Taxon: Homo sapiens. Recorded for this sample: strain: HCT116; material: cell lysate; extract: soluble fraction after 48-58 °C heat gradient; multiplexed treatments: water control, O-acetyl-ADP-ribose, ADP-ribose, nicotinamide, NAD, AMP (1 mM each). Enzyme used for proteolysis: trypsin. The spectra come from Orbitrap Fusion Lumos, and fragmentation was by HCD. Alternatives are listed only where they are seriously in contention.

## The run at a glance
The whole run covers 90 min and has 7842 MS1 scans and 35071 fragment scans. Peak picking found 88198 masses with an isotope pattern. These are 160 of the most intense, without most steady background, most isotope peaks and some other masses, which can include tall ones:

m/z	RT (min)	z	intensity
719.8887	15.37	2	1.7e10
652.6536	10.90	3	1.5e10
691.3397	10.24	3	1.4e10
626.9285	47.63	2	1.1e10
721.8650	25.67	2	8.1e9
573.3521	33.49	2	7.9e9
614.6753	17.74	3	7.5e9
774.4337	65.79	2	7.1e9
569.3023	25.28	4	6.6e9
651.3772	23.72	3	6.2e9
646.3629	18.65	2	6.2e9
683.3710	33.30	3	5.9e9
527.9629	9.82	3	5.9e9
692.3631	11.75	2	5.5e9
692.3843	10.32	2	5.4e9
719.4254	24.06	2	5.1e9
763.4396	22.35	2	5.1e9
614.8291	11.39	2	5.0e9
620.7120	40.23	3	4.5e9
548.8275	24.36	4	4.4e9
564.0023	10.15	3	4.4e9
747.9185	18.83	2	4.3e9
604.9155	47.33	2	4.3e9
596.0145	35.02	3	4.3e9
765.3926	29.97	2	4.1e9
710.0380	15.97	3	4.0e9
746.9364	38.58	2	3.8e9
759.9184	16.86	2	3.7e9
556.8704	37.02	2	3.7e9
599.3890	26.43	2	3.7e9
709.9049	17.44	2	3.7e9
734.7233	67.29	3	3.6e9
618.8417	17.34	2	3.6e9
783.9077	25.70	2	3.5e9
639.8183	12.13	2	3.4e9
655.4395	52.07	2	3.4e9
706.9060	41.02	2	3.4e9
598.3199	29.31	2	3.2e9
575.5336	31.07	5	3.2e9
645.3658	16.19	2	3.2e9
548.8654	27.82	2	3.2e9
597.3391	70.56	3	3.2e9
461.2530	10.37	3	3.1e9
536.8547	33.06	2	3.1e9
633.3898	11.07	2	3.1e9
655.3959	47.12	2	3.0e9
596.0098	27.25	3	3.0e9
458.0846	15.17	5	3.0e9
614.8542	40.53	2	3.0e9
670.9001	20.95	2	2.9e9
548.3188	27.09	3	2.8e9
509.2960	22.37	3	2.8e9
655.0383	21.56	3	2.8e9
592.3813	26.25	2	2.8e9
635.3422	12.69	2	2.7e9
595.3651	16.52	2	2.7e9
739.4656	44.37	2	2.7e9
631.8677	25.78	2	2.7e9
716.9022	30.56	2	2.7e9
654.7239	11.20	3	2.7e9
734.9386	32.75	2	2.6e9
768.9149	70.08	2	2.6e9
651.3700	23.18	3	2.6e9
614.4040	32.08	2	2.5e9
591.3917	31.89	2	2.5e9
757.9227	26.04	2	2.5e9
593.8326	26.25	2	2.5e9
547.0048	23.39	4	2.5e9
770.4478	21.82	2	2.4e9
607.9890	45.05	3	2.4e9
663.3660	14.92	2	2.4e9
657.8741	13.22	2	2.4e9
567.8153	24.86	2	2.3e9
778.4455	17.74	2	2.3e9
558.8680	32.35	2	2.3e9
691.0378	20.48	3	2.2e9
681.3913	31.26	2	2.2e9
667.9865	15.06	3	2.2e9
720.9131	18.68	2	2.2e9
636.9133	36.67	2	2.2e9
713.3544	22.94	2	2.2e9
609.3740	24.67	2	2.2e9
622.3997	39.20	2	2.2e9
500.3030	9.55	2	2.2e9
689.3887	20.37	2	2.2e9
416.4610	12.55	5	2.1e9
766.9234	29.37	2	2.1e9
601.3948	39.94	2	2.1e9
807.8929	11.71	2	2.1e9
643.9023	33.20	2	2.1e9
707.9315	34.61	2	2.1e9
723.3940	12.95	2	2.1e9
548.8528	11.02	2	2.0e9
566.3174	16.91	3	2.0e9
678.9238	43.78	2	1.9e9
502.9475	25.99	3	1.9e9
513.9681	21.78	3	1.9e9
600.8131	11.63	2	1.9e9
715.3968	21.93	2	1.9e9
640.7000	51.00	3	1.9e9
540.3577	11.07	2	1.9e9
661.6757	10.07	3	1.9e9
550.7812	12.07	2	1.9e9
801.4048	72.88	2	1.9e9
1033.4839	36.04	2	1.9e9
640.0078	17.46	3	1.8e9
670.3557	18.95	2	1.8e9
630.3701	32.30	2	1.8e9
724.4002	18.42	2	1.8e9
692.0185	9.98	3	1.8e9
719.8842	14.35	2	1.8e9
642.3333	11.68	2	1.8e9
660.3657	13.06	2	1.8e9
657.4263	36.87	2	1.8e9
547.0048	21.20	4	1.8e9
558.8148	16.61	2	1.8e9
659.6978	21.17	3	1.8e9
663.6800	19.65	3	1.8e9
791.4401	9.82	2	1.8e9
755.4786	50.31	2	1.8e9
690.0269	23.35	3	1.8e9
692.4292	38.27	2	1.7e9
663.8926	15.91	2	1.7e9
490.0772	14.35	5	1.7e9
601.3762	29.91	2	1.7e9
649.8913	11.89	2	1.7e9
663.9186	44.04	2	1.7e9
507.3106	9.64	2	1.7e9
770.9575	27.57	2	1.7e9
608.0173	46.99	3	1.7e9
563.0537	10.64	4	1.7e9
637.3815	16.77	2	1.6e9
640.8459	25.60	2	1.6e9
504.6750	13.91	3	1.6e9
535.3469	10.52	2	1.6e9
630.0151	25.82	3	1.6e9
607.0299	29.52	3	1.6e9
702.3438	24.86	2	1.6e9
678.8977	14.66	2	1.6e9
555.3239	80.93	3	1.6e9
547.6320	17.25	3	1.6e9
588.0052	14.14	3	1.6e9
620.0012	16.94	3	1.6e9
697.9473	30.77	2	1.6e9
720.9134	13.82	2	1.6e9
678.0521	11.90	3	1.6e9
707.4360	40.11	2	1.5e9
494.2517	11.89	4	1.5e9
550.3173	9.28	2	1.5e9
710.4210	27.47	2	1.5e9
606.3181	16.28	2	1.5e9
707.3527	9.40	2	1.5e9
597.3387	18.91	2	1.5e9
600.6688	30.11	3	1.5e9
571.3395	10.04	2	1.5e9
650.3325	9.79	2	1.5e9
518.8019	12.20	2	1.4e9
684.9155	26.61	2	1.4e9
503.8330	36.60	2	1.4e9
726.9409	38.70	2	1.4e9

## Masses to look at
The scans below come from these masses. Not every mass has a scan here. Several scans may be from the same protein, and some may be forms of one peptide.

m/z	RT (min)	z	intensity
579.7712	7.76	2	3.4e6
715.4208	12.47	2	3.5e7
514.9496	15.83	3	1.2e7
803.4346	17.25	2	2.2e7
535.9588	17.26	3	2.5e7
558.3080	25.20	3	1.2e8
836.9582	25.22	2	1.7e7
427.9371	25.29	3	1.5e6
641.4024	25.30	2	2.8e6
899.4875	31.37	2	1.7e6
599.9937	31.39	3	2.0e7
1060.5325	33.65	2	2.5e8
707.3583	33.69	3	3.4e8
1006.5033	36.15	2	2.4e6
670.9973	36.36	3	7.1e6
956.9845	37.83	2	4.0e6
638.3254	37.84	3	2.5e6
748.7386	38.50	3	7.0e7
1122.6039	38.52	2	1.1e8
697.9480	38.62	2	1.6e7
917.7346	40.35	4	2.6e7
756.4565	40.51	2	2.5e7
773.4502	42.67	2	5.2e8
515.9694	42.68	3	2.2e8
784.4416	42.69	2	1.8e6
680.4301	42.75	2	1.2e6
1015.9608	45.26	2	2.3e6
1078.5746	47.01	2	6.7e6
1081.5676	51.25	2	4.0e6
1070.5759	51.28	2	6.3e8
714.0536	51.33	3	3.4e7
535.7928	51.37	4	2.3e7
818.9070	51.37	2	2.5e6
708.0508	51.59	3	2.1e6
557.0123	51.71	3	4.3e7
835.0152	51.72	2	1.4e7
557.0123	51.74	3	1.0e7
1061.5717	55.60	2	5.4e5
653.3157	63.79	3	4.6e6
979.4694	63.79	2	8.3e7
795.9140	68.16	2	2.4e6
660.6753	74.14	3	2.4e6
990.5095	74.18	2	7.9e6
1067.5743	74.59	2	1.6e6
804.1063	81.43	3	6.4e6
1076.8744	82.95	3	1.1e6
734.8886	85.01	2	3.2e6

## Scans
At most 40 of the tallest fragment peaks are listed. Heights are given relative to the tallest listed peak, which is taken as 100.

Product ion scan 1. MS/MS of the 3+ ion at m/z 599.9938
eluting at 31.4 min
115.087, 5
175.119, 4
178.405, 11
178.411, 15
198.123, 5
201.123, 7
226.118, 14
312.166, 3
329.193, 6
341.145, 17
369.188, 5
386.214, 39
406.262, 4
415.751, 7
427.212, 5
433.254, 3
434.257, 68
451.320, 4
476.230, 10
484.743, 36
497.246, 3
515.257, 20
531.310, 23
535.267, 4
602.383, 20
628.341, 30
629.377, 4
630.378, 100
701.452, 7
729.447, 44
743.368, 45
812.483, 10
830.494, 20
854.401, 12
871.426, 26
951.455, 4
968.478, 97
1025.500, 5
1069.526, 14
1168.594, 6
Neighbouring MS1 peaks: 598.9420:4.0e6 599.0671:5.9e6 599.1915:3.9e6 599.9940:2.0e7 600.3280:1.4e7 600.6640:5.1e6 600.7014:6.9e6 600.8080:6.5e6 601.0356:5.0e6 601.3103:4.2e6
Peak labels: y1 = 175.119; y3 = 329.193; y4 = 386.214; y5 = 515.257; y6 = 628.341; y7 = 743.368; y8 = 871.426; y9 = 968.478; y9 2+ = 484.743; y10 = 1069.526; y10 2+ = 535.267; y11 = 1168.594; b1 = 434.257; b2 = 531.310; b3 = 630.378; b4 = 729.447; b5 = 830.494; y3-NH3 = 312.166; y4-NH3 = 369.188; y5-H2O = 497.246; y8-NH3 = 854.401; y8-H2O 2+ = 427.212; y9-NH3 = 951.455; y9-NH3 2+ = 476.230; b5-H2O = 812.483; a1 = 406.262; a3 = 602.383; a4 = 701.452; PQ-CO internal = 198.123; VT internal = 201.123; PQ internal = 226.118; PQD internal = 341.145
Candidate peptides:
1. [+304.2071]-EPVVTPQDLEGPGR, 0.99
From: Microtubule-associated protein 1S (MAP1S, Q66K74)

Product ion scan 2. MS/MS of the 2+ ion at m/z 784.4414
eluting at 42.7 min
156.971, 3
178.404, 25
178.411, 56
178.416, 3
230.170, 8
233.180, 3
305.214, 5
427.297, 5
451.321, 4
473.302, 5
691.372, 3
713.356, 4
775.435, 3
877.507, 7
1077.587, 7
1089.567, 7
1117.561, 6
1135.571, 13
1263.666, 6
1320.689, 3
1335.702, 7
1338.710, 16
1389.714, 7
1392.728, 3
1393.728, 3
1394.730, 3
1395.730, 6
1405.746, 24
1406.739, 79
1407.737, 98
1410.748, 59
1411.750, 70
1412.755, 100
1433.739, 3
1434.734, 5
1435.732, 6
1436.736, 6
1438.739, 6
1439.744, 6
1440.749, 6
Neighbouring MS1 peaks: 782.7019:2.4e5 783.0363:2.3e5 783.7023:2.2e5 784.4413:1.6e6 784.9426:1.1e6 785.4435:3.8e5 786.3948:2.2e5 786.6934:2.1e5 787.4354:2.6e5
Peak labels: y1 = 451.321; y6 = 1077.587; b3 = 713.356; b6 = 1117.561; a6 = 1089.567; prec-H2O 2+ = 775.435; whole tag = 305.214
Candidate peptides:
1. [+304.2071]-WAEQYLK[+304.2071] with a sodium ion in place of a proton (+21.982 Da); the site is not settled, 0.30
From: Endoplasmic reticulum resident protein 29 (ERP29, P30040), if the peptide is right

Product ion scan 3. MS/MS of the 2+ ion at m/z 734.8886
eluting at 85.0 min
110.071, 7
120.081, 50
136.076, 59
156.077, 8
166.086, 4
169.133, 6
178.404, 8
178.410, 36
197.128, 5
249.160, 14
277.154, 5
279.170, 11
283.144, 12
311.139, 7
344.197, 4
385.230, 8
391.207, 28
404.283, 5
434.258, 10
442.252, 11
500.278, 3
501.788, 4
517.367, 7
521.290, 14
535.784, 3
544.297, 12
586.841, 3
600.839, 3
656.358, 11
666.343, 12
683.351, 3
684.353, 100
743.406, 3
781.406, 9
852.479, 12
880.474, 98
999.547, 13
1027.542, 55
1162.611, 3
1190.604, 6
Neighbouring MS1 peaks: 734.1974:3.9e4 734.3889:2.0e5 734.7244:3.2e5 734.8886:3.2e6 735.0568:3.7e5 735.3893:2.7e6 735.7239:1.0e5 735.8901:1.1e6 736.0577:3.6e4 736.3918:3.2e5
Peak labels: y1 = 166.086; y2 = 279.170; b1 = 434.258; b2 = 521.290; b3 = 684.353; b4 = 781.406; b5 = 880.474; b6 = 1027.542; b7 = 1190.604; b3-H2O = 666.343; a3 = 656.358; a5 = 852.479; a6 = 999.547; a7 = 1162.611; PV-CO internal = 169.133; PV internal = 197.128; YL-CO internal = 249.160; YL internal = 277.154; FY-CO internal = 283.144; FY internal = 311.139; PVF internal = 344.197; F immonium = 120.081; Y immonium = 136.076
Candidate peptides:
1. [+304.2071]-ESYPVFYLF, 0.99
From: Endoplasmic reticulum resident protein 29 (ERP29, P30040)

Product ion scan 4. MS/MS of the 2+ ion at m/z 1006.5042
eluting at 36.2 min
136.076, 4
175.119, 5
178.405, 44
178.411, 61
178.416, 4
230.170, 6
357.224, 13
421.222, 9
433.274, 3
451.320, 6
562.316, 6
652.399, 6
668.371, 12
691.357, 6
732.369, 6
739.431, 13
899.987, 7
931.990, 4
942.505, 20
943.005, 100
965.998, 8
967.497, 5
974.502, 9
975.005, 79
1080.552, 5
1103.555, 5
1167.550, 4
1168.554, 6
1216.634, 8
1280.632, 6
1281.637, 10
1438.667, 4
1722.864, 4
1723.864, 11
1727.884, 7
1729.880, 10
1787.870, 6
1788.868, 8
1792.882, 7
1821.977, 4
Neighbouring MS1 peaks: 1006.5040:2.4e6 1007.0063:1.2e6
Peak labels: y1 = 175.119; y3 = 421.222; y6 = 732.369; b2 = 433.274; b3 = 562.316; b4 = 691.357; b8 = 1167.550; b9 = 1280.632; y3-CH4SO = 357.224; y6-CH4SO = 668.371; b8-CH4SO = 1103.555; b9-CH4SO = 1216.634; prec-CH4SO 2+ = 974.502
Candidate peptides:
1. [+304.2071]-GAEEM[+15.9949]ETVIPVDVM[+15.9949]R, 0.90
From: Parkinson disease protein 7 (PARK7, Q99497)

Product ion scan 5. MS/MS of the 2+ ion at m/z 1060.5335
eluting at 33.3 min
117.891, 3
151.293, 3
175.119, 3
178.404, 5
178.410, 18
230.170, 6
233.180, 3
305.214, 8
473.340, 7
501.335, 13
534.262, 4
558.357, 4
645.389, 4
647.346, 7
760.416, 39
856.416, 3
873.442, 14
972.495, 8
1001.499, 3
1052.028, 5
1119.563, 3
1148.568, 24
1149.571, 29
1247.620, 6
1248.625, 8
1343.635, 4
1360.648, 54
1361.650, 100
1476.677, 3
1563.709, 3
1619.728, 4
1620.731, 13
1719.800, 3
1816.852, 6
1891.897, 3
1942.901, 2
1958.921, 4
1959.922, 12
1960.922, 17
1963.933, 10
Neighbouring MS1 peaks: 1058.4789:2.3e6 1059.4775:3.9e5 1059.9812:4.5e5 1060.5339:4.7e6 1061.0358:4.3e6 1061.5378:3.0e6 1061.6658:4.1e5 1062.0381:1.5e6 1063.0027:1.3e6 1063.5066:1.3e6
Peak labels: y1 = 175.119; y6 = 534.262; y7 = 647.346; y9 = 873.442; y10 = 1001.499; y11 = 1148.568; y13 = 1360.648; y16 = 1619.728; b2 = 501.335; b3 = 558.357; b4 = 645.389; b5 = 760.416; b7 = 972.495; b8 = 1119.563; b9 = 1247.620; y9-NH3 = 856.416; a2 = 473.340; prec-NH3 2+ = 1052.028; whole tag = 305.214; y11 iso1 = 1149.571; b9 iso1 = 1248.625
Candidate peptides:
1. [+304.2071]-PVGSDPDFQPELSGAGSR, 0.99
From: Thioredoxin-like protein 1 (TXNL1, O43396)

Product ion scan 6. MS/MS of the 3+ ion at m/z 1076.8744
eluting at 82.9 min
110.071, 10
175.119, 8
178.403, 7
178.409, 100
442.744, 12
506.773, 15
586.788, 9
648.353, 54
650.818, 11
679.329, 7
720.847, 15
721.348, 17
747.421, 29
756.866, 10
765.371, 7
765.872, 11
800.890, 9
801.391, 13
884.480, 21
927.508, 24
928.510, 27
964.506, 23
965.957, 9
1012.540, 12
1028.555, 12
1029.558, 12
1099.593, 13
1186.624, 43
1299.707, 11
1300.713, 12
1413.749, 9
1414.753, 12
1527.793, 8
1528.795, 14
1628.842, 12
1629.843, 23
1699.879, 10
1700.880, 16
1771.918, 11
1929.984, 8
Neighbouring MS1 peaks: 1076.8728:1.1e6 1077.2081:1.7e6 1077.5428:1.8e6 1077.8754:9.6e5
Peak labels: y1 = 175.119; y7 = 927.508; y8 = 1028.555; y9 = 1099.593; y10 = 1186.624; y11 = 1299.707; y12 = 1413.749; y13 = 1527.793; y14 = 1628.842; y15 = 1699.879; b3 = 648.353; b4 = 747.421; b5 = 884.480; b5 2+ = 442.744; b6 = 1012.540; b6 2+ = 506.773; b7 2+ = 586.788; b8 2+ = 650.818; b9 2+ = 679.329; b11 2+ = 765.371; b12 2+ = 800.890; b10-H2O 2+ = 720.847; H immonium = 110.071; b10-H2O 2+ iso1 = 721.348; b11 2+ iso1 = 765.872; b12 2+ iso1 = 801.391; y7 iso1 = 928.510; y8 iso1 = 1029.558; y11 iso1 = 1300.713; y12 iso1 = 1414.753; y13 iso1 = 1528.795; y14 iso1 = 1629.843; y15 iso1 = 1700.880
Candidate peptides:
1. [+304.2071]-EVDVHQC[+57.0215]QGTAATNNISATPTFLFFR, 0.99
From: Thioredoxin-like protein 1 (TXNL1, O43396)

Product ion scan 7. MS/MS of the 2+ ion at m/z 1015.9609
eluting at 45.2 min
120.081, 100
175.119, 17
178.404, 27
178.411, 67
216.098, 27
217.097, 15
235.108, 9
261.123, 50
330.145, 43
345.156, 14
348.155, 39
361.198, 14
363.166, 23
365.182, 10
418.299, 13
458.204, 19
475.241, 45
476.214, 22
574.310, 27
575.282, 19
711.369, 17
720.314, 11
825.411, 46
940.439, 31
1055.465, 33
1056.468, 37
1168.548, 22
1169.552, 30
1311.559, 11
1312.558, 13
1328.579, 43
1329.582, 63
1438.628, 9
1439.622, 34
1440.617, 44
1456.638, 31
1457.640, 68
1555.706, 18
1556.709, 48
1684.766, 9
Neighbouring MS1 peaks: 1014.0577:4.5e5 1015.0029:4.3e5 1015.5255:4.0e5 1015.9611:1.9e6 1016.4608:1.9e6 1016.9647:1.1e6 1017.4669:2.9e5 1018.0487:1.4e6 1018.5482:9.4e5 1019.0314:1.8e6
Peak labels: y1 = 175.119; y2 = 361.198; y3 = 475.241; y4 = 574.310; y5 = 711.369; y6 = 825.411; y7 = 940.439; y8 = 1055.465; y9 = 1168.548; y10 = 1328.579; y11 = 1456.638; y12 = 1555.706; b2 = 261.123; b3 = 348.155; b4 = 476.214; b5 = 575.282; y10-NH3 = 1311.559; y11-H2O = 1438.628; b3-H2O = 330.145; b4-H2O = 458.204; SQ internal = 216.098; FS-H2O internal = 217.097; FS internal = 235.108; FSQ-H2O internal = 345.156; FSQ internal = 363.166; F immonium = 120.081; y8 iso1 = 1056.468; y9 iso1 = 1169.552; y10-NH3 iso1 = 1312.558; y10 iso1 = 1329.582
Candidate peptides:
1. [+42.0106]-AFSQVQC[+57.0215]LDDNHVNWR, 0.99
From: Protein FAM83G (FAM83G, A6ND36)

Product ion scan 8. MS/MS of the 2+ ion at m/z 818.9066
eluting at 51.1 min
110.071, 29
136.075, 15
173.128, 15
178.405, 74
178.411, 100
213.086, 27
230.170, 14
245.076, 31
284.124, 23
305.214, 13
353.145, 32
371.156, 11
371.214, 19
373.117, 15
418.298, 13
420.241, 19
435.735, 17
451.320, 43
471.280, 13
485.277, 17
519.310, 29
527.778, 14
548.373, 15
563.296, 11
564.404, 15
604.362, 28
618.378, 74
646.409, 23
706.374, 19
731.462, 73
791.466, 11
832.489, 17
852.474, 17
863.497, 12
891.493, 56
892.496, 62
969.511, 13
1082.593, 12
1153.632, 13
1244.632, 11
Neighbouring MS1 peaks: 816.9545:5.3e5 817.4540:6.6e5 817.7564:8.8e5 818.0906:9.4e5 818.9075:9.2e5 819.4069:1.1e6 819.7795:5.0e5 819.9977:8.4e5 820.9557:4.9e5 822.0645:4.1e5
Peak labels: b1 = 420.241; b2 = 519.310; b3 = 618.378; b4 = 731.462; b5 = 891.493; y2-H2O = 245.076; a5 = 863.497; PDA internal = 284.124; PDAS internal = 371.156; C[+57.0215]PD internal = 373.117; whole tag = 305.214; b5 iso1 = 892.496
Candidate peptides:
1. [+304.2071]-DVVIC[+57.0215]PDASLED, 0.70
From: Parkinson disease protein 7 (PARK7, Q99497), if the peptide is right

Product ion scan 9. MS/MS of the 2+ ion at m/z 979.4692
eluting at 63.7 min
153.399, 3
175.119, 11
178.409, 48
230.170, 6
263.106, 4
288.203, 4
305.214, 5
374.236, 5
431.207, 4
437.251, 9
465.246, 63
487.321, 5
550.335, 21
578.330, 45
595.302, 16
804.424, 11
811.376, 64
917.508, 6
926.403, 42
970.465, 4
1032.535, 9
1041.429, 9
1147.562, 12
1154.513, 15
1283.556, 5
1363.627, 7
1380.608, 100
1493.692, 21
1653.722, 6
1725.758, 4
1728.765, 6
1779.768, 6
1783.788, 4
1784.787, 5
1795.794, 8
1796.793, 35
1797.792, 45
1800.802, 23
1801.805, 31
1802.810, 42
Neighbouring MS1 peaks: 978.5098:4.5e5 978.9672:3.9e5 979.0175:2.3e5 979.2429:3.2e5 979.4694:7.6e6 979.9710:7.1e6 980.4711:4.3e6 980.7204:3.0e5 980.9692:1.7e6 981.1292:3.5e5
Peak labels: y1 = 175.119; y2 = 288.203; y4 = 595.302; y6 = 811.376; y7 = 926.403; y8 = 1041.429; y9 = 1154.513; y10 = 1283.556; y11 = 1380.608; y12 = 1493.692; b1 = 465.246; b2 = 578.330; b4 = 804.424; b5 = 917.508; b6 = 1032.535; b7 = 1147.562; b9 = 1363.627; y3-NH3 = 431.207; a1 = 437.251; a2 = 550.335; prec-H2O 2+ = 970.465; whole tag = 305.214
Candidate peptides:
1. [+304.2071]-C[+57.0215]IPEIDDSEFC[+57.0215]IR, 0.99
From: Proteasome assembly chaperone 2 (PSMG2, Q969U7)

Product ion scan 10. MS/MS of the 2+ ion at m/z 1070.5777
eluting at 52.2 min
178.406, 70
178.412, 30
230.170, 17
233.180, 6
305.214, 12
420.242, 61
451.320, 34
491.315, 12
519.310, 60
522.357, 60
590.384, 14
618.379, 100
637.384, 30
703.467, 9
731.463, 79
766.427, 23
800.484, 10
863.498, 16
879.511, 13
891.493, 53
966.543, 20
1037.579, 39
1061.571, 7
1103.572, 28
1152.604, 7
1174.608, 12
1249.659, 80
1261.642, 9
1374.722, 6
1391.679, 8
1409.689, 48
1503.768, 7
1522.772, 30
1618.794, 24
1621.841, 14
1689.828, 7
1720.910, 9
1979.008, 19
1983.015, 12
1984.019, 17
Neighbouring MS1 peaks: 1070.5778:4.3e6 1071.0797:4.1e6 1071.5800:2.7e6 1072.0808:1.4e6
Peak labels: y1 = 451.320; y2 = 522.357; y3 = 637.384; y4 = 766.427; y5 = 879.511; y6 = 966.543; y7 = 1037.579; y8 = 1152.604; y9 = 1249.659; y10 = 1409.689; y11 = 1522.772; y12 = 1621.841; y13 = 1720.910; b1 = 420.242; b2 = 519.310; b3 = 618.379; b4 = 731.463; b5 = 891.493; b7 = 1103.572; b8 = 1174.608; b9 = 1261.642; b10 = 1374.722; b11 = 1503.768; b12 = 1618.794; b13 = 1689.828; y10-H2O = 1391.679; a2 = 491.315; a3 = 590.384; a4 = 703.467; a5 = 863.498; prec-H2O 2+ = 1061.571; whole tag = 305.214
Candidate peptides:
1. [+304.2071]-DVVIC[+57.0215]PDASLEDAK[+304.2071], 0.99
From: Parkinson disease protein 7 (PARK7, Q99497)

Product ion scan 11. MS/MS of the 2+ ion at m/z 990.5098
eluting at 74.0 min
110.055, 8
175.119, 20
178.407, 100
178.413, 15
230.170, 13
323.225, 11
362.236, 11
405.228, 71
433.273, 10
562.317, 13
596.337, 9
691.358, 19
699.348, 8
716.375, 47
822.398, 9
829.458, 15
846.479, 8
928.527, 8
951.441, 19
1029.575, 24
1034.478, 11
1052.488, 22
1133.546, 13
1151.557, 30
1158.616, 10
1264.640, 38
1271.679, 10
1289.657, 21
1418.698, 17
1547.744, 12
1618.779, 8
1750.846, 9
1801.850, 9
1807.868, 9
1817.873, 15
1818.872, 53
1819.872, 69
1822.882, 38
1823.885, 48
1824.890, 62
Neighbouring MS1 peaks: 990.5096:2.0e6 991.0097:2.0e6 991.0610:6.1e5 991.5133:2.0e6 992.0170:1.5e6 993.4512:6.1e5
Against scan 4, this peptide measures about 31.99 Da lighter. Recurring here: scan 4's b2, b3, b4 and y1.
Peak labels: y1 = 175.119; y3 = 405.228; y6 = 716.375; y7 = 829.458; y8 = 928.527; y9 = 1029.575; y10 = 1158.616; y11 = 1289.657; y12 = 1418.698; y13 = 1547.744; y14 = 1618.779; b1 = 362.236; b2 = 433.273; b3 = 562.317; b4 = 691.358; b5 = 822.398; b6 = 951.441; b7 = 1052.488; b8 = 1151.557; b9 = 1264.640; y6-NH3 = 699.348; b7-H2O = 1034.478; b8-H2O = 1133.546
Candidate peptides:
1. [+304.2071]-GAEEMETVIPVDVMR, 0.99
From: Parkinson disease protein 7 (PARK7, Q99497)

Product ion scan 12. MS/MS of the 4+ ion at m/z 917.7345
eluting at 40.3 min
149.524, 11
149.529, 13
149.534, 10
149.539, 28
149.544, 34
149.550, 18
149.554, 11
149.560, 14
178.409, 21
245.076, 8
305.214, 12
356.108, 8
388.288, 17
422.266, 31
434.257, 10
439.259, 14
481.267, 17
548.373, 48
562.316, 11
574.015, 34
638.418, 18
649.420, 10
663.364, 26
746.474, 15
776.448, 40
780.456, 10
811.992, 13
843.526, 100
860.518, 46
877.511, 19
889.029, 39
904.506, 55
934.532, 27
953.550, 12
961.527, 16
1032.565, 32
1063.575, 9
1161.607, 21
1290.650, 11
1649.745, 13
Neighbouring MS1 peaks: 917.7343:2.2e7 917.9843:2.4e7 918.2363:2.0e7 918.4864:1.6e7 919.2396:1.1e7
Peak labels: y2 = 548.373; y3 = 649.420; y4 = 746.474; y5 = 843.526; y5 2+ = 422.266; y6 2+ = 638.418; y9 2+ = 811.992; y10 2+ = 860.518; y10 3+ = 574.015; y11 2+ = 889.029; y12 2+ = 953.550; b1 = 434.257; b2 = 562.316; b3 = 663.364; b4 = 776.448; b5 = 904.506; b6 = 961.527; b7 = 1032.565; b8 = 1161.607; b9 = 1290.650; b12 = 1649.745; ED internal = 245.076; PSYK[+304.2071] internal = 780.456; PPSYK[+304.2071] internal = 877.511; whole tag = 305.214
Candidate peptides:
1. [+304.2071]-EQTLQGAEEDEDLEGPPSYK[+304.2071]PPTPK[+304.2071], 0.99
From: Nectin-2 (NECTIN2, Q92692)

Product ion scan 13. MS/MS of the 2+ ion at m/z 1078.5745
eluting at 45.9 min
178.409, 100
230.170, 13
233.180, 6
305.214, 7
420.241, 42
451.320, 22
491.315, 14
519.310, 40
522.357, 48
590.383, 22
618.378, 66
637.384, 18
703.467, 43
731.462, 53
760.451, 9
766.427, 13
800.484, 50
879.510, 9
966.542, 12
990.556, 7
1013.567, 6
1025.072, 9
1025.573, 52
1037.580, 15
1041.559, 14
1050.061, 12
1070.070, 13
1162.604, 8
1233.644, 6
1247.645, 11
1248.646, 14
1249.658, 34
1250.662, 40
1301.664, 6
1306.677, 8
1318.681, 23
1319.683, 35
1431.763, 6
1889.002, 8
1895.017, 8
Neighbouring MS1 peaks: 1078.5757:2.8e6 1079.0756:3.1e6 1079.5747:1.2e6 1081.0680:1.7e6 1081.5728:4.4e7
Compared with scan 10, the neutral mass is about 15.99 Da heavier. The peaks in common include that scan's b4, y1, y2, y3, y4, y5, y6 and y7.
Peak labels: y1 = 451.320; y2 = 522.357; y3 = 637.384; y4 = 766.427; y5 = 879.510; y6 = 966.542; y7 = 1037.580; b1 = 420.241; b2 = 519.310; b3 = 618.378; b4 = 731.462; y9-H2O = 1247.645; a2 = 491.315; a3 = 590.383; a4 = 703.467; prec-NH3 2+ = 1070.070; whole tag = 305.214; y9-H2O iso1 = 1248.646
Candidate peptides:
1. [+304.2071]-DVVIC[+57.0215]P[+15.9949]DASLEDAK[+304.2071], 0.75
From: Parkinson disease protein 7 (PARK7, Q99497), if the peptide is right

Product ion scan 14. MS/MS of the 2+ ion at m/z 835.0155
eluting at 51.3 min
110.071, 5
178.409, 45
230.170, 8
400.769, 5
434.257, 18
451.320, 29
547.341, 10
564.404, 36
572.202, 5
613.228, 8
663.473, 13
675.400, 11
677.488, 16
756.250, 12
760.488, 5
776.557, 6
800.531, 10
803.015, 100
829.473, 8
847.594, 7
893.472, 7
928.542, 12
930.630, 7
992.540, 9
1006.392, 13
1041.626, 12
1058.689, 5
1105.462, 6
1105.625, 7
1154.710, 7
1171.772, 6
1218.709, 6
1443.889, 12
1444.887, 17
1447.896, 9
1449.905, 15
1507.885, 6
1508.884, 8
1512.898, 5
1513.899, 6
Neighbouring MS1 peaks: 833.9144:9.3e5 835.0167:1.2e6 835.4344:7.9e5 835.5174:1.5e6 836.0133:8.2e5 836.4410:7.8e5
Peak labels: y1 = 451.320; y2 = 564.404; y3 = 677.488; y4 = 776.557; y5 = 847.594; b1 = 434.257; b2 = 547.341; b3 = 675.400; b5 = 893.472; b6 = 992.540; b7 = 1105.625; b8 = 1218.709; y6-CH4SO = 930.630; y7-CH4SO = 1058.689; y8-CH4SO = 1171.772; b5-CH4SO = 829.473; b6-CH4SO = 928.542; b7-CH4SO = 1041.626; b8-CH4SO = 1154.710; prec-CH4SO 2+ = 803.015
Candidate peptides:
1. [+304.2071]-EIQM[+15.9949]AVLLK[+304.2071], 0.99
From: Proteasome assembly chaperone 2 (PSMG2, Q969U7)

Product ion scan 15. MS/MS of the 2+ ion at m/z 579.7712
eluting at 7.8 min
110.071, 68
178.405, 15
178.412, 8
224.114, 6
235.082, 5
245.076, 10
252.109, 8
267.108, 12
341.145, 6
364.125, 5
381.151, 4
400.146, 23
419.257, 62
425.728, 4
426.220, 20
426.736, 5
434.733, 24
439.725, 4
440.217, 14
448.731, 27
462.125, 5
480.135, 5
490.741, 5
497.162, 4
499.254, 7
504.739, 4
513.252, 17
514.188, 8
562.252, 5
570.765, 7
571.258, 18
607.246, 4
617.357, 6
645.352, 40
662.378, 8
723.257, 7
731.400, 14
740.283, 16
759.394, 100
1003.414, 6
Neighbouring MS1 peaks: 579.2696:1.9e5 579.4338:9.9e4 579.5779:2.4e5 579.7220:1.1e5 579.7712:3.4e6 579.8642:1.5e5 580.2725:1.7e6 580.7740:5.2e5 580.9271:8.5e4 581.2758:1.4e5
Peak labels: y3 = 400.146; y4 = 514.188; y6 = 740.283; b1 = 419.257; b3 = 645.352; b4 = 759.394; b5 2+ = 448.731; b6 2+ = 513.252; y2-H2O = 245.076; y4-NH3 = 497.162; y6-NH3 = 723.257; b5-H2O 2+ = 439.725; b5-NH3 2+ = 440.217; b6-NH3 2+ = 504.739; a3 = 617.357; a4 = 731.400; prec-H2O 2+ = 570.765; prec-NH3 2+ = 571.258; NH-CO internal = 224.114; NH internal = 252.109; HE internal = 267.108; PEN internal = 341.145; ENH internal = 381.151; PENHE internal = 607.246; H immonium = 110.071
Candidate peptides:
1. [+304.2071]-NPENHED, 0.95
From: tRNA (guanine(37)-N(1))-methyltransferase (TRMT5, Q32P41)

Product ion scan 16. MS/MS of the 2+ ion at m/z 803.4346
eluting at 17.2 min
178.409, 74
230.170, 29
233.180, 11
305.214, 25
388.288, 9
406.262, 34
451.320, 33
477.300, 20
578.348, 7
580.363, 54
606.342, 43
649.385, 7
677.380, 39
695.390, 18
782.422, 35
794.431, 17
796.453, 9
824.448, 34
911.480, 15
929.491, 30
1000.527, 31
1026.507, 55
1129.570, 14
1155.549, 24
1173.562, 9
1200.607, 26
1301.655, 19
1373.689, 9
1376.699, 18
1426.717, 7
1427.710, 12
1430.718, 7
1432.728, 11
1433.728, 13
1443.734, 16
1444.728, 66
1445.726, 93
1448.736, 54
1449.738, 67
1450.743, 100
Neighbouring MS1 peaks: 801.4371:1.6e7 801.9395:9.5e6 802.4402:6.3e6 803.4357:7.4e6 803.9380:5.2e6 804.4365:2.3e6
Peak labels: y1 = 451.320; y2 = 580.363; y3 = 695.390; y4 = 782.422; y5 = 929.491; y6 = 1000.527; y7 = 1129.570; y8 = 1200.607; b1 = 406.262; b2 = 477.300; b3 = 606.342; b4 = 677.380; b5 = 824.448; b6 = 911.480; b7 = 1026.507; b8 = 1155.549; a3 = 578.348; a4 = 649.385; a5 = 796.453; prec-H2O 2+ = 794.431; whole tag = 305.214
Candidate peptides:
1. [+304.2071]-TAEAFSDEK[+304.2071], 0.99
From: tRNA (guanine(37)-N(1))-methyltransferase (TRMT5, Q32P41)

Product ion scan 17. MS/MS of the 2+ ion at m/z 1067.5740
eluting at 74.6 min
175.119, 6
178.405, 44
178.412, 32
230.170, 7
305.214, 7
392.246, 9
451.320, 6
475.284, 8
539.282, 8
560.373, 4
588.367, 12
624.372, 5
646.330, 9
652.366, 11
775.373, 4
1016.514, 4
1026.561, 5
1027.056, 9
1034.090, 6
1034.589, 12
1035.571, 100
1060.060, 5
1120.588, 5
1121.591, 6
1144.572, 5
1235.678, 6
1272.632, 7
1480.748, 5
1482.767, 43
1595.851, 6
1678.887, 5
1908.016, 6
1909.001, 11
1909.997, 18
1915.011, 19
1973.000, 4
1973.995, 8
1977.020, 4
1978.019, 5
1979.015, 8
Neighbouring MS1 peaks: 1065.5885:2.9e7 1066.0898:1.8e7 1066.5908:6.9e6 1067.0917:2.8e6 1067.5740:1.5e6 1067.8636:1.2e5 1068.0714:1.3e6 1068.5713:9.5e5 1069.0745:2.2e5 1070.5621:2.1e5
Peak labels: y1 = 175.119; y5 = 646.330; y6 = 775.373; y8 = 1016.514; y9 = 1144.572; y10 = 1272.632; y12 = 1482.767; y13 = 1595.851; b1 = 392.246; b2 = 539.282; b3 = 652.366; y14-CH4SO = 1678.887; b2-CH4SO = 475.284; b3-CH4SO = 588.367; a3 = 624.372; prec-CH4SO 2+ = 1035.571; whole tag = 305.214
Candidate peptides:
1. [+304.2071]-SM[+15.9949]LPIQQLQEWGVER, 0.90
From: Sedoheptulokinase (SHPK, Q9UHJ6)

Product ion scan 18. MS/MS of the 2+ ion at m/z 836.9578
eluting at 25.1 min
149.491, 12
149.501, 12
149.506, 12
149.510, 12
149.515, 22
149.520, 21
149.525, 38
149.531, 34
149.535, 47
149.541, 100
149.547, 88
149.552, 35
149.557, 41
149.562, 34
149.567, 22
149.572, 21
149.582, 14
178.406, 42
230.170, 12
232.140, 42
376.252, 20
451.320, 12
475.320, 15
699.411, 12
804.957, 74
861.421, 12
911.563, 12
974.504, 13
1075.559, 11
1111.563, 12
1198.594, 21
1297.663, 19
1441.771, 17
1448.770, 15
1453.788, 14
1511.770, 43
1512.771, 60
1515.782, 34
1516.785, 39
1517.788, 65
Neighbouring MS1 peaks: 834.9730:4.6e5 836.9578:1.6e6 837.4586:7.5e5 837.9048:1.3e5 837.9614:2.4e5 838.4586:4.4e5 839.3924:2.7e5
Peak labels: y2 = 232.140; y7 = 861.421; y8 = 974.504; y9 = 1111.563; y10 = 1198.594; y11 = 1297.663; b1 = 376.252; b2 = 475.320; b4 = 699.411; b6 = 911.563; b10 = 1441.771
Candidate peptides:
1. [+304.2071]-AVSHLVTWQDGR, 0.99
From: Sedoheptulokinase (SHPK, Q9UHJ6)

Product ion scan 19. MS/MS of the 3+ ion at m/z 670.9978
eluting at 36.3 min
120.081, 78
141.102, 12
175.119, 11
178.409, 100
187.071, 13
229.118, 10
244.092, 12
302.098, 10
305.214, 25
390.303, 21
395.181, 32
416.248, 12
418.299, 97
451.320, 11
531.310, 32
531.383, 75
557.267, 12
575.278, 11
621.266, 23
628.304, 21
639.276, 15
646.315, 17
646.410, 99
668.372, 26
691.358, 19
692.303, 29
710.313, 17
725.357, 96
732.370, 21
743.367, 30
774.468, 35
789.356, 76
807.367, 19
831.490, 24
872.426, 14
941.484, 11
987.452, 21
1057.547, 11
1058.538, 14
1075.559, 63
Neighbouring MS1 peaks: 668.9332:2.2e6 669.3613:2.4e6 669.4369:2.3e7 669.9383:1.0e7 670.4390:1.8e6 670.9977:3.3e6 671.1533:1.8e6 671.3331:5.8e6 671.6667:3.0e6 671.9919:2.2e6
Peak labels: none made
Candidate peptides: no confident match

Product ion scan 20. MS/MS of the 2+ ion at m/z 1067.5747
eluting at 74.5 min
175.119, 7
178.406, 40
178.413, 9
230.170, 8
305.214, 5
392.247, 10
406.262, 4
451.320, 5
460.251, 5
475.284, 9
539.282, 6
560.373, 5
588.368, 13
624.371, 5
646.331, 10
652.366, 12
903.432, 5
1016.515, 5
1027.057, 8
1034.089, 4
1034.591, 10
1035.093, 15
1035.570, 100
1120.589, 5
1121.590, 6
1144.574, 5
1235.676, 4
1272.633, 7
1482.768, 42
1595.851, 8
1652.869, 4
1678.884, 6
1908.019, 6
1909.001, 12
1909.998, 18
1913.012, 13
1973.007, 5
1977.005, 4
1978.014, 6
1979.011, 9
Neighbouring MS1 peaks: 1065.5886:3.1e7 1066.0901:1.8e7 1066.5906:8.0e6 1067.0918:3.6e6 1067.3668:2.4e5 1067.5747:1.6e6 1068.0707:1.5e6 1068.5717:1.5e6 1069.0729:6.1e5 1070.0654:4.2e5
The same precursor as scan 17 and at about the same time. Shared peaks include that scan's b3, y1, y5, y8, y9, y10, y12 and y13.
Peak labels: y1 = 175.119; y4 = 460.251; y5 = 646.331; y7 = 903.432; y8 = 1016.515; y9 = 1144.574; y10 = 1272.633; y12 = 1482.768; y13 = 1595.851; b1 = 392.247; b2 = 539.282; b3 = 652.366; y14-CH4SO = 1678.884; b2-CH4SO = 475.284; b3-CH4SO = 588.368; a3 = 624.371; prec-CH4SO 2+ = 1035.570; whole tag = 305.214
Candidate peptides:
1. [+304.2071]-SM[+15.9949]LPIQQLQEWGVER, 0.90
From: Sedoheptulokinase (SHPK, Q9UHJ6)

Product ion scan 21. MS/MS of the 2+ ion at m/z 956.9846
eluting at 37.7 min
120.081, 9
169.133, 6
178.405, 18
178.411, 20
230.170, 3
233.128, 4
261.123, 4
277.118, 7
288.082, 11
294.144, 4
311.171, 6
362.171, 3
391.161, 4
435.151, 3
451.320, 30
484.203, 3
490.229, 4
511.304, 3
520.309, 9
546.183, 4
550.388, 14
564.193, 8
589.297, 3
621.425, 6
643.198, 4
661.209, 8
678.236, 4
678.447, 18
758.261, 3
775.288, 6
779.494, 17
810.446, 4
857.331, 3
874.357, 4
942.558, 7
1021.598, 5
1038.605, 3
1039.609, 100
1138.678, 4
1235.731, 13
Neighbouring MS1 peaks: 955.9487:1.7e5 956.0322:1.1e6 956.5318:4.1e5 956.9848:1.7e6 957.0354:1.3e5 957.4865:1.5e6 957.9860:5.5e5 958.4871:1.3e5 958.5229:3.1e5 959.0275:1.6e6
Peak labels: y1 = 451.320; y2 = 550.388; y3 = 621.425; y4 = 678.447; y5 = 779.494; y6 = 942.558; y7 = 1039.609; y7 2+ = 520.309; y8 = 1138.678; y9 = 1235.731; b3 = 288.082; b4 = 435.151; b5 = 564.193; b6 = 678.236; b7 = 775.288; b8 = 874.357; y7-H2O = 1021.598; y7-H2O 2+ = 511.304; b5-H2O = 546.183; b6-NH3 = 661.209; b7-NH3 = 758.261; b8-NH3 = 857.331; PY-CO internal = 233.128; PY internal = 261.123; FE internal = 277.118; NPV internal = 311.171; PYT internal = 362.171; FEN internal = 391.161; PYTGA internal = 490.229; PYTGAV internal = 589.297; F immonium = 120.081
Candidate peptides:
1. DGDFENPVPYTGAVK[+304.2071], 0.99
From: Endoplasmic reticulum resident protein 29 (ERP29, P30040)

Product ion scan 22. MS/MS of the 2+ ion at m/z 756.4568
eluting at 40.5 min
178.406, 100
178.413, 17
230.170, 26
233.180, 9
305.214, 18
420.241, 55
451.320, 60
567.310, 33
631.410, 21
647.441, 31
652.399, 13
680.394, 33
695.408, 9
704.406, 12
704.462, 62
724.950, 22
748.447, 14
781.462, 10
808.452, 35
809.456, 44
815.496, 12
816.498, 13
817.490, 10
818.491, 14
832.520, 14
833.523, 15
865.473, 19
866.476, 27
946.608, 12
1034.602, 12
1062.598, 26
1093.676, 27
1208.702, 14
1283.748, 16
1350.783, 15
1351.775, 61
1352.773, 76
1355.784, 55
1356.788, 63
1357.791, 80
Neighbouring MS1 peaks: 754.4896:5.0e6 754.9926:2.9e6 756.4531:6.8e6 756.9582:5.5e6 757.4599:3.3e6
Peak labels: y1 = 451.320; y3 = 647.441; y4 = 704.462; y5 = 832.520; b1 = 420.241; b2 = 567.310; b3 = 680.394; b4 = 808.452; b5 = 865.473; y5-NH3 = 815.496; a3 = 652.399; whole tag = 305.214
Candidate peptides:
1. [+304.2071]-DFLQGPVK[+304.2071], 0.99
From: tRNA (guanine(37)-N(1))-methyltransferase (TRMT5, Q32P41)

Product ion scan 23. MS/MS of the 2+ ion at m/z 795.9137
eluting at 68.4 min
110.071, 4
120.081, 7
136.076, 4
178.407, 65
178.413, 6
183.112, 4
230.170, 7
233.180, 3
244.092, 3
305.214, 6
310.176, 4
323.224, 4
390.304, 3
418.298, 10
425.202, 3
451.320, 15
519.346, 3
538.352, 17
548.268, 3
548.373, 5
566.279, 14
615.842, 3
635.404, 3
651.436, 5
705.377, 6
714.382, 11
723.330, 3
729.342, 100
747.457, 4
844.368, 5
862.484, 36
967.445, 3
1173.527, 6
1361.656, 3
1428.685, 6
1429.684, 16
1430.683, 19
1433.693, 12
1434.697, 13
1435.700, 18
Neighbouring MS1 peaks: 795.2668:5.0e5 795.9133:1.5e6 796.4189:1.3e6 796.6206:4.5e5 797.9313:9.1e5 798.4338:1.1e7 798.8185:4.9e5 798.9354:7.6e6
Peak labels: none made
Candidate peptides: unidentified

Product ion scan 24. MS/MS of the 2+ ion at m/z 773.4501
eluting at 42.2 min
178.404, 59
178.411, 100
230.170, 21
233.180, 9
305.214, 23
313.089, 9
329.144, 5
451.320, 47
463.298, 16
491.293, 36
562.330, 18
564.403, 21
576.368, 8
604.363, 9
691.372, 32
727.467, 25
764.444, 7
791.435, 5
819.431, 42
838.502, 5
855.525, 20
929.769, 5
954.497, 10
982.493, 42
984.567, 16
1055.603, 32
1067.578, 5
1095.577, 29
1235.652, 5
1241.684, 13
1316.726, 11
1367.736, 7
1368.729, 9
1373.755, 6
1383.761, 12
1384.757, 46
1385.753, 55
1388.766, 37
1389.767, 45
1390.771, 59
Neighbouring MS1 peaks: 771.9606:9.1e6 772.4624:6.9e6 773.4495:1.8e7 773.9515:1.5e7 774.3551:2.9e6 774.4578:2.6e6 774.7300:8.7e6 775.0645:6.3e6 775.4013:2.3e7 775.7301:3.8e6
Peak labels: y1 = 451.320; y2 = 564.403; y3 = 727.467; y4 = 855.525; y5 = 984.567; y6 = 1055.603; b1 = 491.293; b2 = 562.330; b3 = 691.372; b4 = 819.431; b5 = 982.493; b6 = 1095.577; y4-NH3 = 838.502; a1 = 463.298; a4 = 791.435; a5 = 954.497; a6 = 1067.578; prec-H2O 2+ = 764.444; AEQ internal = 329.144; whole tag = 305.214
Candidate peptides:
1. [+304.2071]-WAEQYLK[+304.2071], 0.99
From: Endoplasmic reticulum resident protein 29 (ERP29, P30040)

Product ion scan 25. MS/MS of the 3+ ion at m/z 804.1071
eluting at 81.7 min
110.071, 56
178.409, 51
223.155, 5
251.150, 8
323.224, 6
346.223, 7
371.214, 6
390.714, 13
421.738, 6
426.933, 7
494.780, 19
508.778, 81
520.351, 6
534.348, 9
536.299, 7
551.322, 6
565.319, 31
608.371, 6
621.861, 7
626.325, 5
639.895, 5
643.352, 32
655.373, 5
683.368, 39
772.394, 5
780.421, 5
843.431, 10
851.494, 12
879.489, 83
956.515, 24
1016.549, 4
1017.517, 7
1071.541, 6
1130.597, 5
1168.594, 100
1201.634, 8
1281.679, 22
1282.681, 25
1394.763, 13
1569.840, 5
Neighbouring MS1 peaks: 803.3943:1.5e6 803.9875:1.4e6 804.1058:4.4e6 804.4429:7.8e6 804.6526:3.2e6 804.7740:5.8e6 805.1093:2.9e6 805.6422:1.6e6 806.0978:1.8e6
Peak labels: y7 = 643.352; y8 = 772.394; y9 = 843.431; y10 = 956.515; y11 = 1071.541; y12 = 1168.594; y13 = 1281.679; y14 = 1394.763; b3 = 536.299; b4 = 683.368; b5 = 780.421; b6 = 879.489; b7 = 1016.549; b7 2+ = 508.778; b8 2+ = 565.319; b9 2+ = 621.861; y7-NH3 = 626.325; a4 = 655.373; a6 = 851.494; HL-CO internal = 223.155; HL internal = 251.150; H immonium = 110.071; y13 iso1 = 1282.681
Candidate peptides:
1. [+304.2071]-SSGFPVHLLPDIAEPGSVAGR, 0.99
From: Sedoheptulokinase (SHPK, Q9UHJ6)

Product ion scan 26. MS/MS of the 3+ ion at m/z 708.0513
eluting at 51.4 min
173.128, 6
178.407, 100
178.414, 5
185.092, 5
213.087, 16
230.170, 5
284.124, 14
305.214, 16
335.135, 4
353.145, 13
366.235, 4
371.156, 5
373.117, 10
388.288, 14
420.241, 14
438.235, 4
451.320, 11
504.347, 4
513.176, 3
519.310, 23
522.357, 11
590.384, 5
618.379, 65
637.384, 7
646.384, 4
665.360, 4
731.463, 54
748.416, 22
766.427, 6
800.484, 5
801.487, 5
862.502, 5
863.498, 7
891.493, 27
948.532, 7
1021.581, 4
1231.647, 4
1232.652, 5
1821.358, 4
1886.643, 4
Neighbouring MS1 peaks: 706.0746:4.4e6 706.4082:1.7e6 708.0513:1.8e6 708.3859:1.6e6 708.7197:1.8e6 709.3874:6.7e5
Compared with scan 10, this peptide measures about 18.01 Da lighter. Shared peaks include that scan's b2, b3, b4, b5, y1, y2, y3 and y4. Shifted by that mass: that scan's y6 to 948.532, y9 to 1231.647.
Peak labels: y1 = 451.320; y2 = 522.357; y3 = 637.384; y4 = 766.427; y6 = 948.532; y9 = 1231.647; b1 = 420.241; b2 = 519.310; b3 = 618.379; b4 = 731.463; b5 = 891.493; y2-H2O = 504.347; y4-H2O = 748.416; a3 = 590.384; a5 = 863.498; PD-CO internal = 185.092; PD internal = 213.087; PDA internal = 284.124; PDAS[-18.0106] internal = 353.145; C[+57.0215]PD internal = 373.117; whole tag = 305.214; y9 iso1 = 1232.652
Candidate peptides:
1. [+304.2071]-DVVIC[+57.0215]PDAS[-18.0106]LEDAK[+304.2071], 0.65
2. [+304.2071]-DVVIC[+57.0215]PD[-18.0106]ASLEDAK[+304.2071], 0.15
From: Parkinson disease protein 7 (PARK7, Q99497)

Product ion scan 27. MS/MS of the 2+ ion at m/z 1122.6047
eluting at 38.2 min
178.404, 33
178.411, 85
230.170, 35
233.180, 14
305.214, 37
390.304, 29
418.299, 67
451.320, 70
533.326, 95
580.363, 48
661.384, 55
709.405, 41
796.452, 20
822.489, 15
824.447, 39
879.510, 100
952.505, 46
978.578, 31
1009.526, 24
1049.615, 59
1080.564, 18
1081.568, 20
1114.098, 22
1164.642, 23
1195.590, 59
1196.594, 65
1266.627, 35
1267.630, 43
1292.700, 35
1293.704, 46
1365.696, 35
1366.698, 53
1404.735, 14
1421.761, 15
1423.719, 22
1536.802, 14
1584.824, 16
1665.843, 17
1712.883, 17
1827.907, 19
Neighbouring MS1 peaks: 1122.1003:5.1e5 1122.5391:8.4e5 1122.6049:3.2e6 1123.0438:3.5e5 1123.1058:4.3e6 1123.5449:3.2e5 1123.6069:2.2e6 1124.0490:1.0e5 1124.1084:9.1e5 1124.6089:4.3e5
Peak labels: y1 = 451.320; y2 = 580.363; y3 = 709.405; y4 = 822.489; y5 = 879.510; y6 = 978.578; y7 = 1049.615; y8 = 1164.642; y10 = 1292.700; b1 = 418.299; b2 = 533.326; b3 = 661.384; b4 = 824.447; b5 = 952.505; b6 = 1009.526; b7 = 1080.564; b8 = 1195.590; b9 = 1266.627; b10 = 1365.696; a1 = 390.304; a4 = 796.452; prec-NH3 2+ = 1114.098; whole tag = 305.214; b7 iso1 = 1081.568; b8 iso1 = 1196.594; b9 iso1 = 1267.630; y10 iso1 = 1293.704; b10 iso1 = 1366.698
Candidate peptides:
1. [+304.2071]-IDQYQGADAVGLEEK[+304.2071], 0.99
From: Thioredoxin-like protein 1 (TXNL1, O43396)

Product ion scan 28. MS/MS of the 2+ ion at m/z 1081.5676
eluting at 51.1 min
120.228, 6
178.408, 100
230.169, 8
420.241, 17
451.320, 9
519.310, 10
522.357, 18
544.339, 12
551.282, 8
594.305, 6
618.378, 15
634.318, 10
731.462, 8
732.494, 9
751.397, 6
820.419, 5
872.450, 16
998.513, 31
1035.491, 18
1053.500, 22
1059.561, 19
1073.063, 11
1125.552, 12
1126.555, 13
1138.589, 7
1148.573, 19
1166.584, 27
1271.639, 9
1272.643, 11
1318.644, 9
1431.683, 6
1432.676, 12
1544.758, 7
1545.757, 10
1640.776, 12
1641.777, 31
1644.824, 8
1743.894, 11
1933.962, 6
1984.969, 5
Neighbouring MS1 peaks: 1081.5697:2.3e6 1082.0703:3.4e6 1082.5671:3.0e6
Against scan 10, the neutral mass is about 21.98 Da heavier. Shared peaks include that scan's b1, b2, b3, b4, y1 and y2. Moved by the same mass: that scan's b12 to 1640.776, y7 to 1059.561, y9 to 1271.639, y10 to 1431.683, y11 to 1544.758.
Peak labels: y1 = 451.320; y2 = 522.357; y7 = 1059.561; y9 = 1271.639; y10 = 1431.683; y11 = 1544.758; b1 = 420.241; b2 = 519.310; b3 = 618.378; b4 = 731.462; b12 = 1640.776; prec-NH3 2+ = 1073.063; y9 iso1 = 1272.643; y11 iso1 = 1545.757
Candidate peptides:
1. [+304.2071]-DVVIC[+57.0215]PDASLEDAK[+304.2071] plus a sodium ion in place of a proton (+21.982 Da), site not determined, 0.90
From: Parkinson disease protein 7 (PARK7, Q99497)

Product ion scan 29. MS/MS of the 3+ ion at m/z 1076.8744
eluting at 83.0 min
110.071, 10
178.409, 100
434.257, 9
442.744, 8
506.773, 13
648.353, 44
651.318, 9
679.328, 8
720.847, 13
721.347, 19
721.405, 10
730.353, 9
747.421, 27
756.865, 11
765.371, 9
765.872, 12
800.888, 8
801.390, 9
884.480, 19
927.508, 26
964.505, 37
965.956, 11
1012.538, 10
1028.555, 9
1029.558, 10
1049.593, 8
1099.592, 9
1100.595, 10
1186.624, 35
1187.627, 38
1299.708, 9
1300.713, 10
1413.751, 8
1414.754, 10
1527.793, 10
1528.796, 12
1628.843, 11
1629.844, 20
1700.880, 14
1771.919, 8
Same precursor as scan 6 and at about the same time. The peaks in common include scan 6's y7, y8, y9, y10, y11, y12, y13 and y14.
Peak labels: y7 = 927.508; y8 = 1028.555; y9 = 1099.592; y10 = 1186.624; y11 = 1299.708; y12 = 1413.751; y13 = 1527.793; y14 = 1628.843; b1 = 434.257; b3 = 648.353; b4 = 747.421; b5 = 884.480; b5 2+ = 442.744; b6 = 1012.538; b6 2+ = 506.773; b9 2+ = 679.328; b11 2+ = 765.371; b12 2+ = 800.888; b10-H2O 2+ = 720.847; H immonium = 110.071; b10-H2O 2+ iso1 = 721.347; b11 2+ iso1 = 765.872; b12 2+ iso1 = 801.390; y8 iso1 = 1029.558; y9 iso1 = 1100.595; y10 iso1 = 1187.627; y11 iso1 = 1300.713; y12 iso1 = 1414.754; y13 iso1 = 1528.796; y14 iso1 = 1629.844
Candidate peptides:
1. [+304.2071]-EVDVHQC[+57.0215]QGTAATNNISATPTFLFFR, 0.99
From: Thioredoxin-like protein 1 (TXNL1, O43396)

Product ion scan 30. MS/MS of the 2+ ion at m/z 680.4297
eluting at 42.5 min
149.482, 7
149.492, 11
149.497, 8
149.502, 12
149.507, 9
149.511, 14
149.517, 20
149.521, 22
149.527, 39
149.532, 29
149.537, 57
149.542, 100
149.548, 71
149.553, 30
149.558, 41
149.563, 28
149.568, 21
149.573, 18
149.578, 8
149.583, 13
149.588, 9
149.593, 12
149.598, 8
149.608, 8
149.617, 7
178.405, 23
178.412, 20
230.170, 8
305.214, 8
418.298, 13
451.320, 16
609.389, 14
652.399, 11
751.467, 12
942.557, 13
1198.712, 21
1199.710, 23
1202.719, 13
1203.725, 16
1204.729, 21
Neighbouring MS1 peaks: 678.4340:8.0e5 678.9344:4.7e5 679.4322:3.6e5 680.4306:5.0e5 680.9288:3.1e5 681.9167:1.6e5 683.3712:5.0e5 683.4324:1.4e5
Peak labels: y1 = 451.320; y3 = 609.389; y6 = 942.557; b1 = 418.298; b3 = 652.399; b4 = 751.467; whole tag = 305.214
Candidate peptides:
1. [+304.2071]-LSFVSAK[+304.2071], 0.90
From: Nectin-2 (NECTIN2, Q92692)

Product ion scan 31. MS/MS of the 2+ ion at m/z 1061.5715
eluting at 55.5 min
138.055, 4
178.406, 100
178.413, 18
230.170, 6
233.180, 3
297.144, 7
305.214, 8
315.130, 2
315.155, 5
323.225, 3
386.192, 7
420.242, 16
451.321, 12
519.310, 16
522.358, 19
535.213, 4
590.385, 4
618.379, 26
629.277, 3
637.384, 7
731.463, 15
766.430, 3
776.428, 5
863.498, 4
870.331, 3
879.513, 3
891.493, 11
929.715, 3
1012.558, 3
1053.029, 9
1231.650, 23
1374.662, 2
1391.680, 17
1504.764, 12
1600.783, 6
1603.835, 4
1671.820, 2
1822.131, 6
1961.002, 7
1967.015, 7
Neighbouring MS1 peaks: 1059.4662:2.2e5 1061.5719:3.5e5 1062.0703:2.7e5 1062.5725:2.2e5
Relative to scan 10, the neutral mass is about 18.01 Da lighter. The peaks in common include that scan's b3, b4, b5, y1, y2, y3, y4 and y5. Shifted by that mass: scan 10's b12 to 1600.783, b13 to 1671.820, y9 to 1231.650, y10 to 1391.680, y11 to 1504.764.
Peak labels: y1 = 451.321; y2 = 522.358; y3 = 637.384; y4 = 766.430; y5 = 879.513; y9 = 1231.650; y10 = 1391.680; y11 = 1504.764; y12 = 1603.835; b1 = 420.242; b2 = 519.310; b3 = 618.379; b4 = 731.463; b5 = 891.493; b12 = 1600.783; b13 = 1671.820; y10-NH3 = 1374.662; a3 = 590.385; a5 = 863.498; whole tag = 305.214
Candidate peptides:
1. [+304.2071]-DVVIC[+57.0215]PD[-18.0106]ASLEDAK[+304.2071], 0.55
2. [+304.2071]-DVVIC[+57.0215]PDAS[-18.0106]LEDAK[+304.2071], 0.30
From: Parkinson disease protein 7 (PARK7, Q99497)

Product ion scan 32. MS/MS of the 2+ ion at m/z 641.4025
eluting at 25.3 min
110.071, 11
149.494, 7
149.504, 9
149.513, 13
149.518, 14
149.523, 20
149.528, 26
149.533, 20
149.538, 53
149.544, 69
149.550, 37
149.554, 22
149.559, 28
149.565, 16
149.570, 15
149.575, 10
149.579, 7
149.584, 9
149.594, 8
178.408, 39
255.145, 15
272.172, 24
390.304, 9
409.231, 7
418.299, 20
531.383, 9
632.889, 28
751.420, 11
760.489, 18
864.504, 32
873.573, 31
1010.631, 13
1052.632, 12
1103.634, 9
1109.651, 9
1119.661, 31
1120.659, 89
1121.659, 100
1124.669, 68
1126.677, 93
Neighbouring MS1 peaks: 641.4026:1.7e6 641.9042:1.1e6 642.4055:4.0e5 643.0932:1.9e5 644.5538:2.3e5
Peak labels: y2 = 272.172; y3 = 409.231; y6 = 751.420; y7 = 864.504; b1 = 418.299; b2 = 531.383; b4 = 760.489; b5 = 873.573; b6 = 1010.631; y2-NH3 = 255.145; a1 = 390.304; prec-NH3 2+ = 632.889; H immonium = 110.071
Candidate peptides:
1. [+304.2071]-ILTQLHPR, 0.98
From: Exosome complex component RRP41 (EXOSC4, Q9NPD3)

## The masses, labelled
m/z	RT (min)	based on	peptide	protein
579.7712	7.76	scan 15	[+304.2071]-NPENHED	TRMT5
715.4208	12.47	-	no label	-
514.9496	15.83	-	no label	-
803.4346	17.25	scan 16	[+304.2071]-TAEAFSDEK[+304.2071]	TRMT5
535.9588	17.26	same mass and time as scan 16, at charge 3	[+304.2071]-TAEAFSDEK[+304.2071]	TRMT5
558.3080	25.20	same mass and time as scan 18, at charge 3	[+304.2071]-AVSHLVTWQDGR	SHPK
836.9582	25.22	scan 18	[+304.2071]-AVSHLVTWQDGR	SHPK
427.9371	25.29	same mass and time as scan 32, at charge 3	[+304.2071]-ILTQLHPR	EXOSC4
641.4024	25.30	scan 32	[+304.2071]-ILTQLHPR	EXOSC4
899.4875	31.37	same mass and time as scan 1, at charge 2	[+304.2071]-EPVVTPQDLEGPGR	MAP1S
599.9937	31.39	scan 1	[+304.2071]-EPVVTPQDLEGPGR	MAP1S
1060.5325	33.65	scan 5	[+304.2071]-PVGSDPDFQPELSGAGSR	TXNL1
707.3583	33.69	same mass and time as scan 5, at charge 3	[+304.2071]-PVGSDPDFQPELSGAGSR	TXNL1
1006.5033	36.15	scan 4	[+304.2071]-GAEEM[+15.9949]ETVIPVDVM[+15.9949]R	PARK7
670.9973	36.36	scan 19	no label	-
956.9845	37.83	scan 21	DGDFENPVPYTGAVK[+304.2071]	ERP29
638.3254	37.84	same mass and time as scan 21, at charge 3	DGDFENPVPYTGAVK[+304.2071]	ERP29
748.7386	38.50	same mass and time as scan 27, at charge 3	[+304.2071]-IDQYQGADAVGLEEK[+304.2071]	TXNL1
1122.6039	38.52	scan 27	[+304.2071]-IDQYQGADAVGLEEK[+304.2071]	TXNL1
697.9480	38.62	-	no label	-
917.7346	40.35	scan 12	[+304.2071]-EQTLQGAEEDEDLEGPPSYK[+304.2071]PPTPK[+304.2071]	NECTIN2
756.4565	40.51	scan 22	[+304.2071]-DFLQGPVK[+304.2071]	TRMT5
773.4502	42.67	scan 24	[+304.2071]-WAEQYLK[+304.2071]	ERP29
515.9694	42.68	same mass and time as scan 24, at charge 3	[+304.2071]-WAEQYLK[+304.2071]	ERP29
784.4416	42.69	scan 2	[+304.2071]-WAEQYLK[+304.2071] with a sodium ion in place of a proton (+21.982 Da); the site is not settled (only a guess)	ERP29, if the peptide is right
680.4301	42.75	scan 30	[+304.2071]-LSFVSAK[+304.2071]	NECTIN2
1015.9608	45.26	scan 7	[+42.0106]-AFSQVQC[+57.0215]LDDNHVNWR	FAM83G
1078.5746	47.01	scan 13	[+304.2071]-DVVIC[+57.0215]P[+15.9949]DASLEDAK[+304.2071] (uncertain)	PARK7, if the peptide is right
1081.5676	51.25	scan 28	[+304.2071]-DVVIC[+57.0215]PDASLEDAK[+304.2071] and a sodium ion in place of a proton (+21.982 Da), position not fixed by the fragments	PARK7
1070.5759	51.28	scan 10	[+304.2071]-DVVIC[+57.0215]PDASLEDAK[+304.2071]	PARK7
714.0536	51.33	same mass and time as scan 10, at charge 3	[+304.2071]-DVVIC[+57.0215]PDASLEDAK[+304.2071]	PARK7
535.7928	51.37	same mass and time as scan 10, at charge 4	[+304.2071]-DVVIC[+57.0215]PDASLEDAK[+304.2071]	PARK7
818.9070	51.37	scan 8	[+304.2071]-DVVIC[+57.0215]PDASLED (uncertain)	PARK7, if the peptide is right
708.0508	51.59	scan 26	[+304.2071]-DVVIC[+57.0215]PDAS[-18.0106]LEDAK[+304.2071] (site uncertain)	PARK7
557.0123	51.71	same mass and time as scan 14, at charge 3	[+304.2071]-EIQM[+15.9949]AVLLK[+304.2071]	PSMG2
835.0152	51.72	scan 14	[+304.2071]-EIQM[+15.9949]AVLLK[+304.2071]	PSMG2
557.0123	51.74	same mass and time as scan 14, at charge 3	[+304.2071]-EIQM[+15.9949]AVLLK[+304.2071]	PSMG2
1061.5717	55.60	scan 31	[+304.2071]-DVVIC[+57.0215]PD[-18.0106]ASLEDAK[+304.2071] (site uncertain)	PARK7
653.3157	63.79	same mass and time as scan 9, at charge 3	[+304.2071]-C[+57.0215]IPEIDDSEFC[+57.0215]IR	PSMG2
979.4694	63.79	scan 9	[+304.2071]-C[+57.0215]IPEIDDSEFC[+57.0215]IR	PSMG2
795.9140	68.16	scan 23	no label	-
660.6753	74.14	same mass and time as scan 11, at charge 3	[+304.2071]-GAEEMETVIPVDVMR	PARK7
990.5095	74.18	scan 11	[+304.2071]-GAEEMETVIPVDVMR	PARK7
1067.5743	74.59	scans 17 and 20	[+304.2071]-SM[+15.9949]LPIQQLQEWGVER	SHPK
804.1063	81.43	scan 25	[+304.2071]-SSGFPVHLLPDIAEPGSVAGR	SHPK
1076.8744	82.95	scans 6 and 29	[+304.2071]-EVDVHQC[+57.0215]QGTAATNNISATPTFLFFR	TXNL1
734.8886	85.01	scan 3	[+304.2071]-ESYPVFYLF	ERP29

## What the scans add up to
- Scans 3, 21 and 24: 3 peptides of Endoplasmic reticulum resident protein 29 (ERP29, P30040). These scans cover residues 113-121, 123-137 and 198-204 of its 261 residues. Scan 2 may belong here too.
- Scans 4, 10, 11, 26, 28 and 31: 2 peptides of Parkinson disease protein 7 (PARK7, Q99497). These scans cover residues 13-27 and 49-62 of its 189 residues. Scans 8 and 13 may belong here too.
- Scans 5, 6, 27 and 29: 3 peptides of Thioredoxin-like protein 1 (TXNL1, O43396). These scans cover residues 6-23, 58-83 and 88-102 of its 289 residues.
- Scans 9 and 14: 2 peptides of Proteasome assembly chaperone 2 (PSMG2, Q969U7). These scans cover residues 168-180 and 198-206 of its 264 residues.
- Scans 12 and 30: 2 peptides of Nectin-2 (NECTIN2, Q92692). These scans cover residues 103-109 and 388-412 of its 538 residues.
- Scans 15, 16 and 22: 3 peptides of tRNA (guanine(37)-N(1))-methyltransferase (TRMT5, Q32P41). These scans cover residues 358-365, 480-486 and 494-502 of its 509 residues.
- Scans 17, 18, 20 and 25: 3 peptides of Sedoheptulokinase (SHPK, Q9UHJ6). These scans cover residues 120-131, 219-239 and 412-426 of its 478 residues.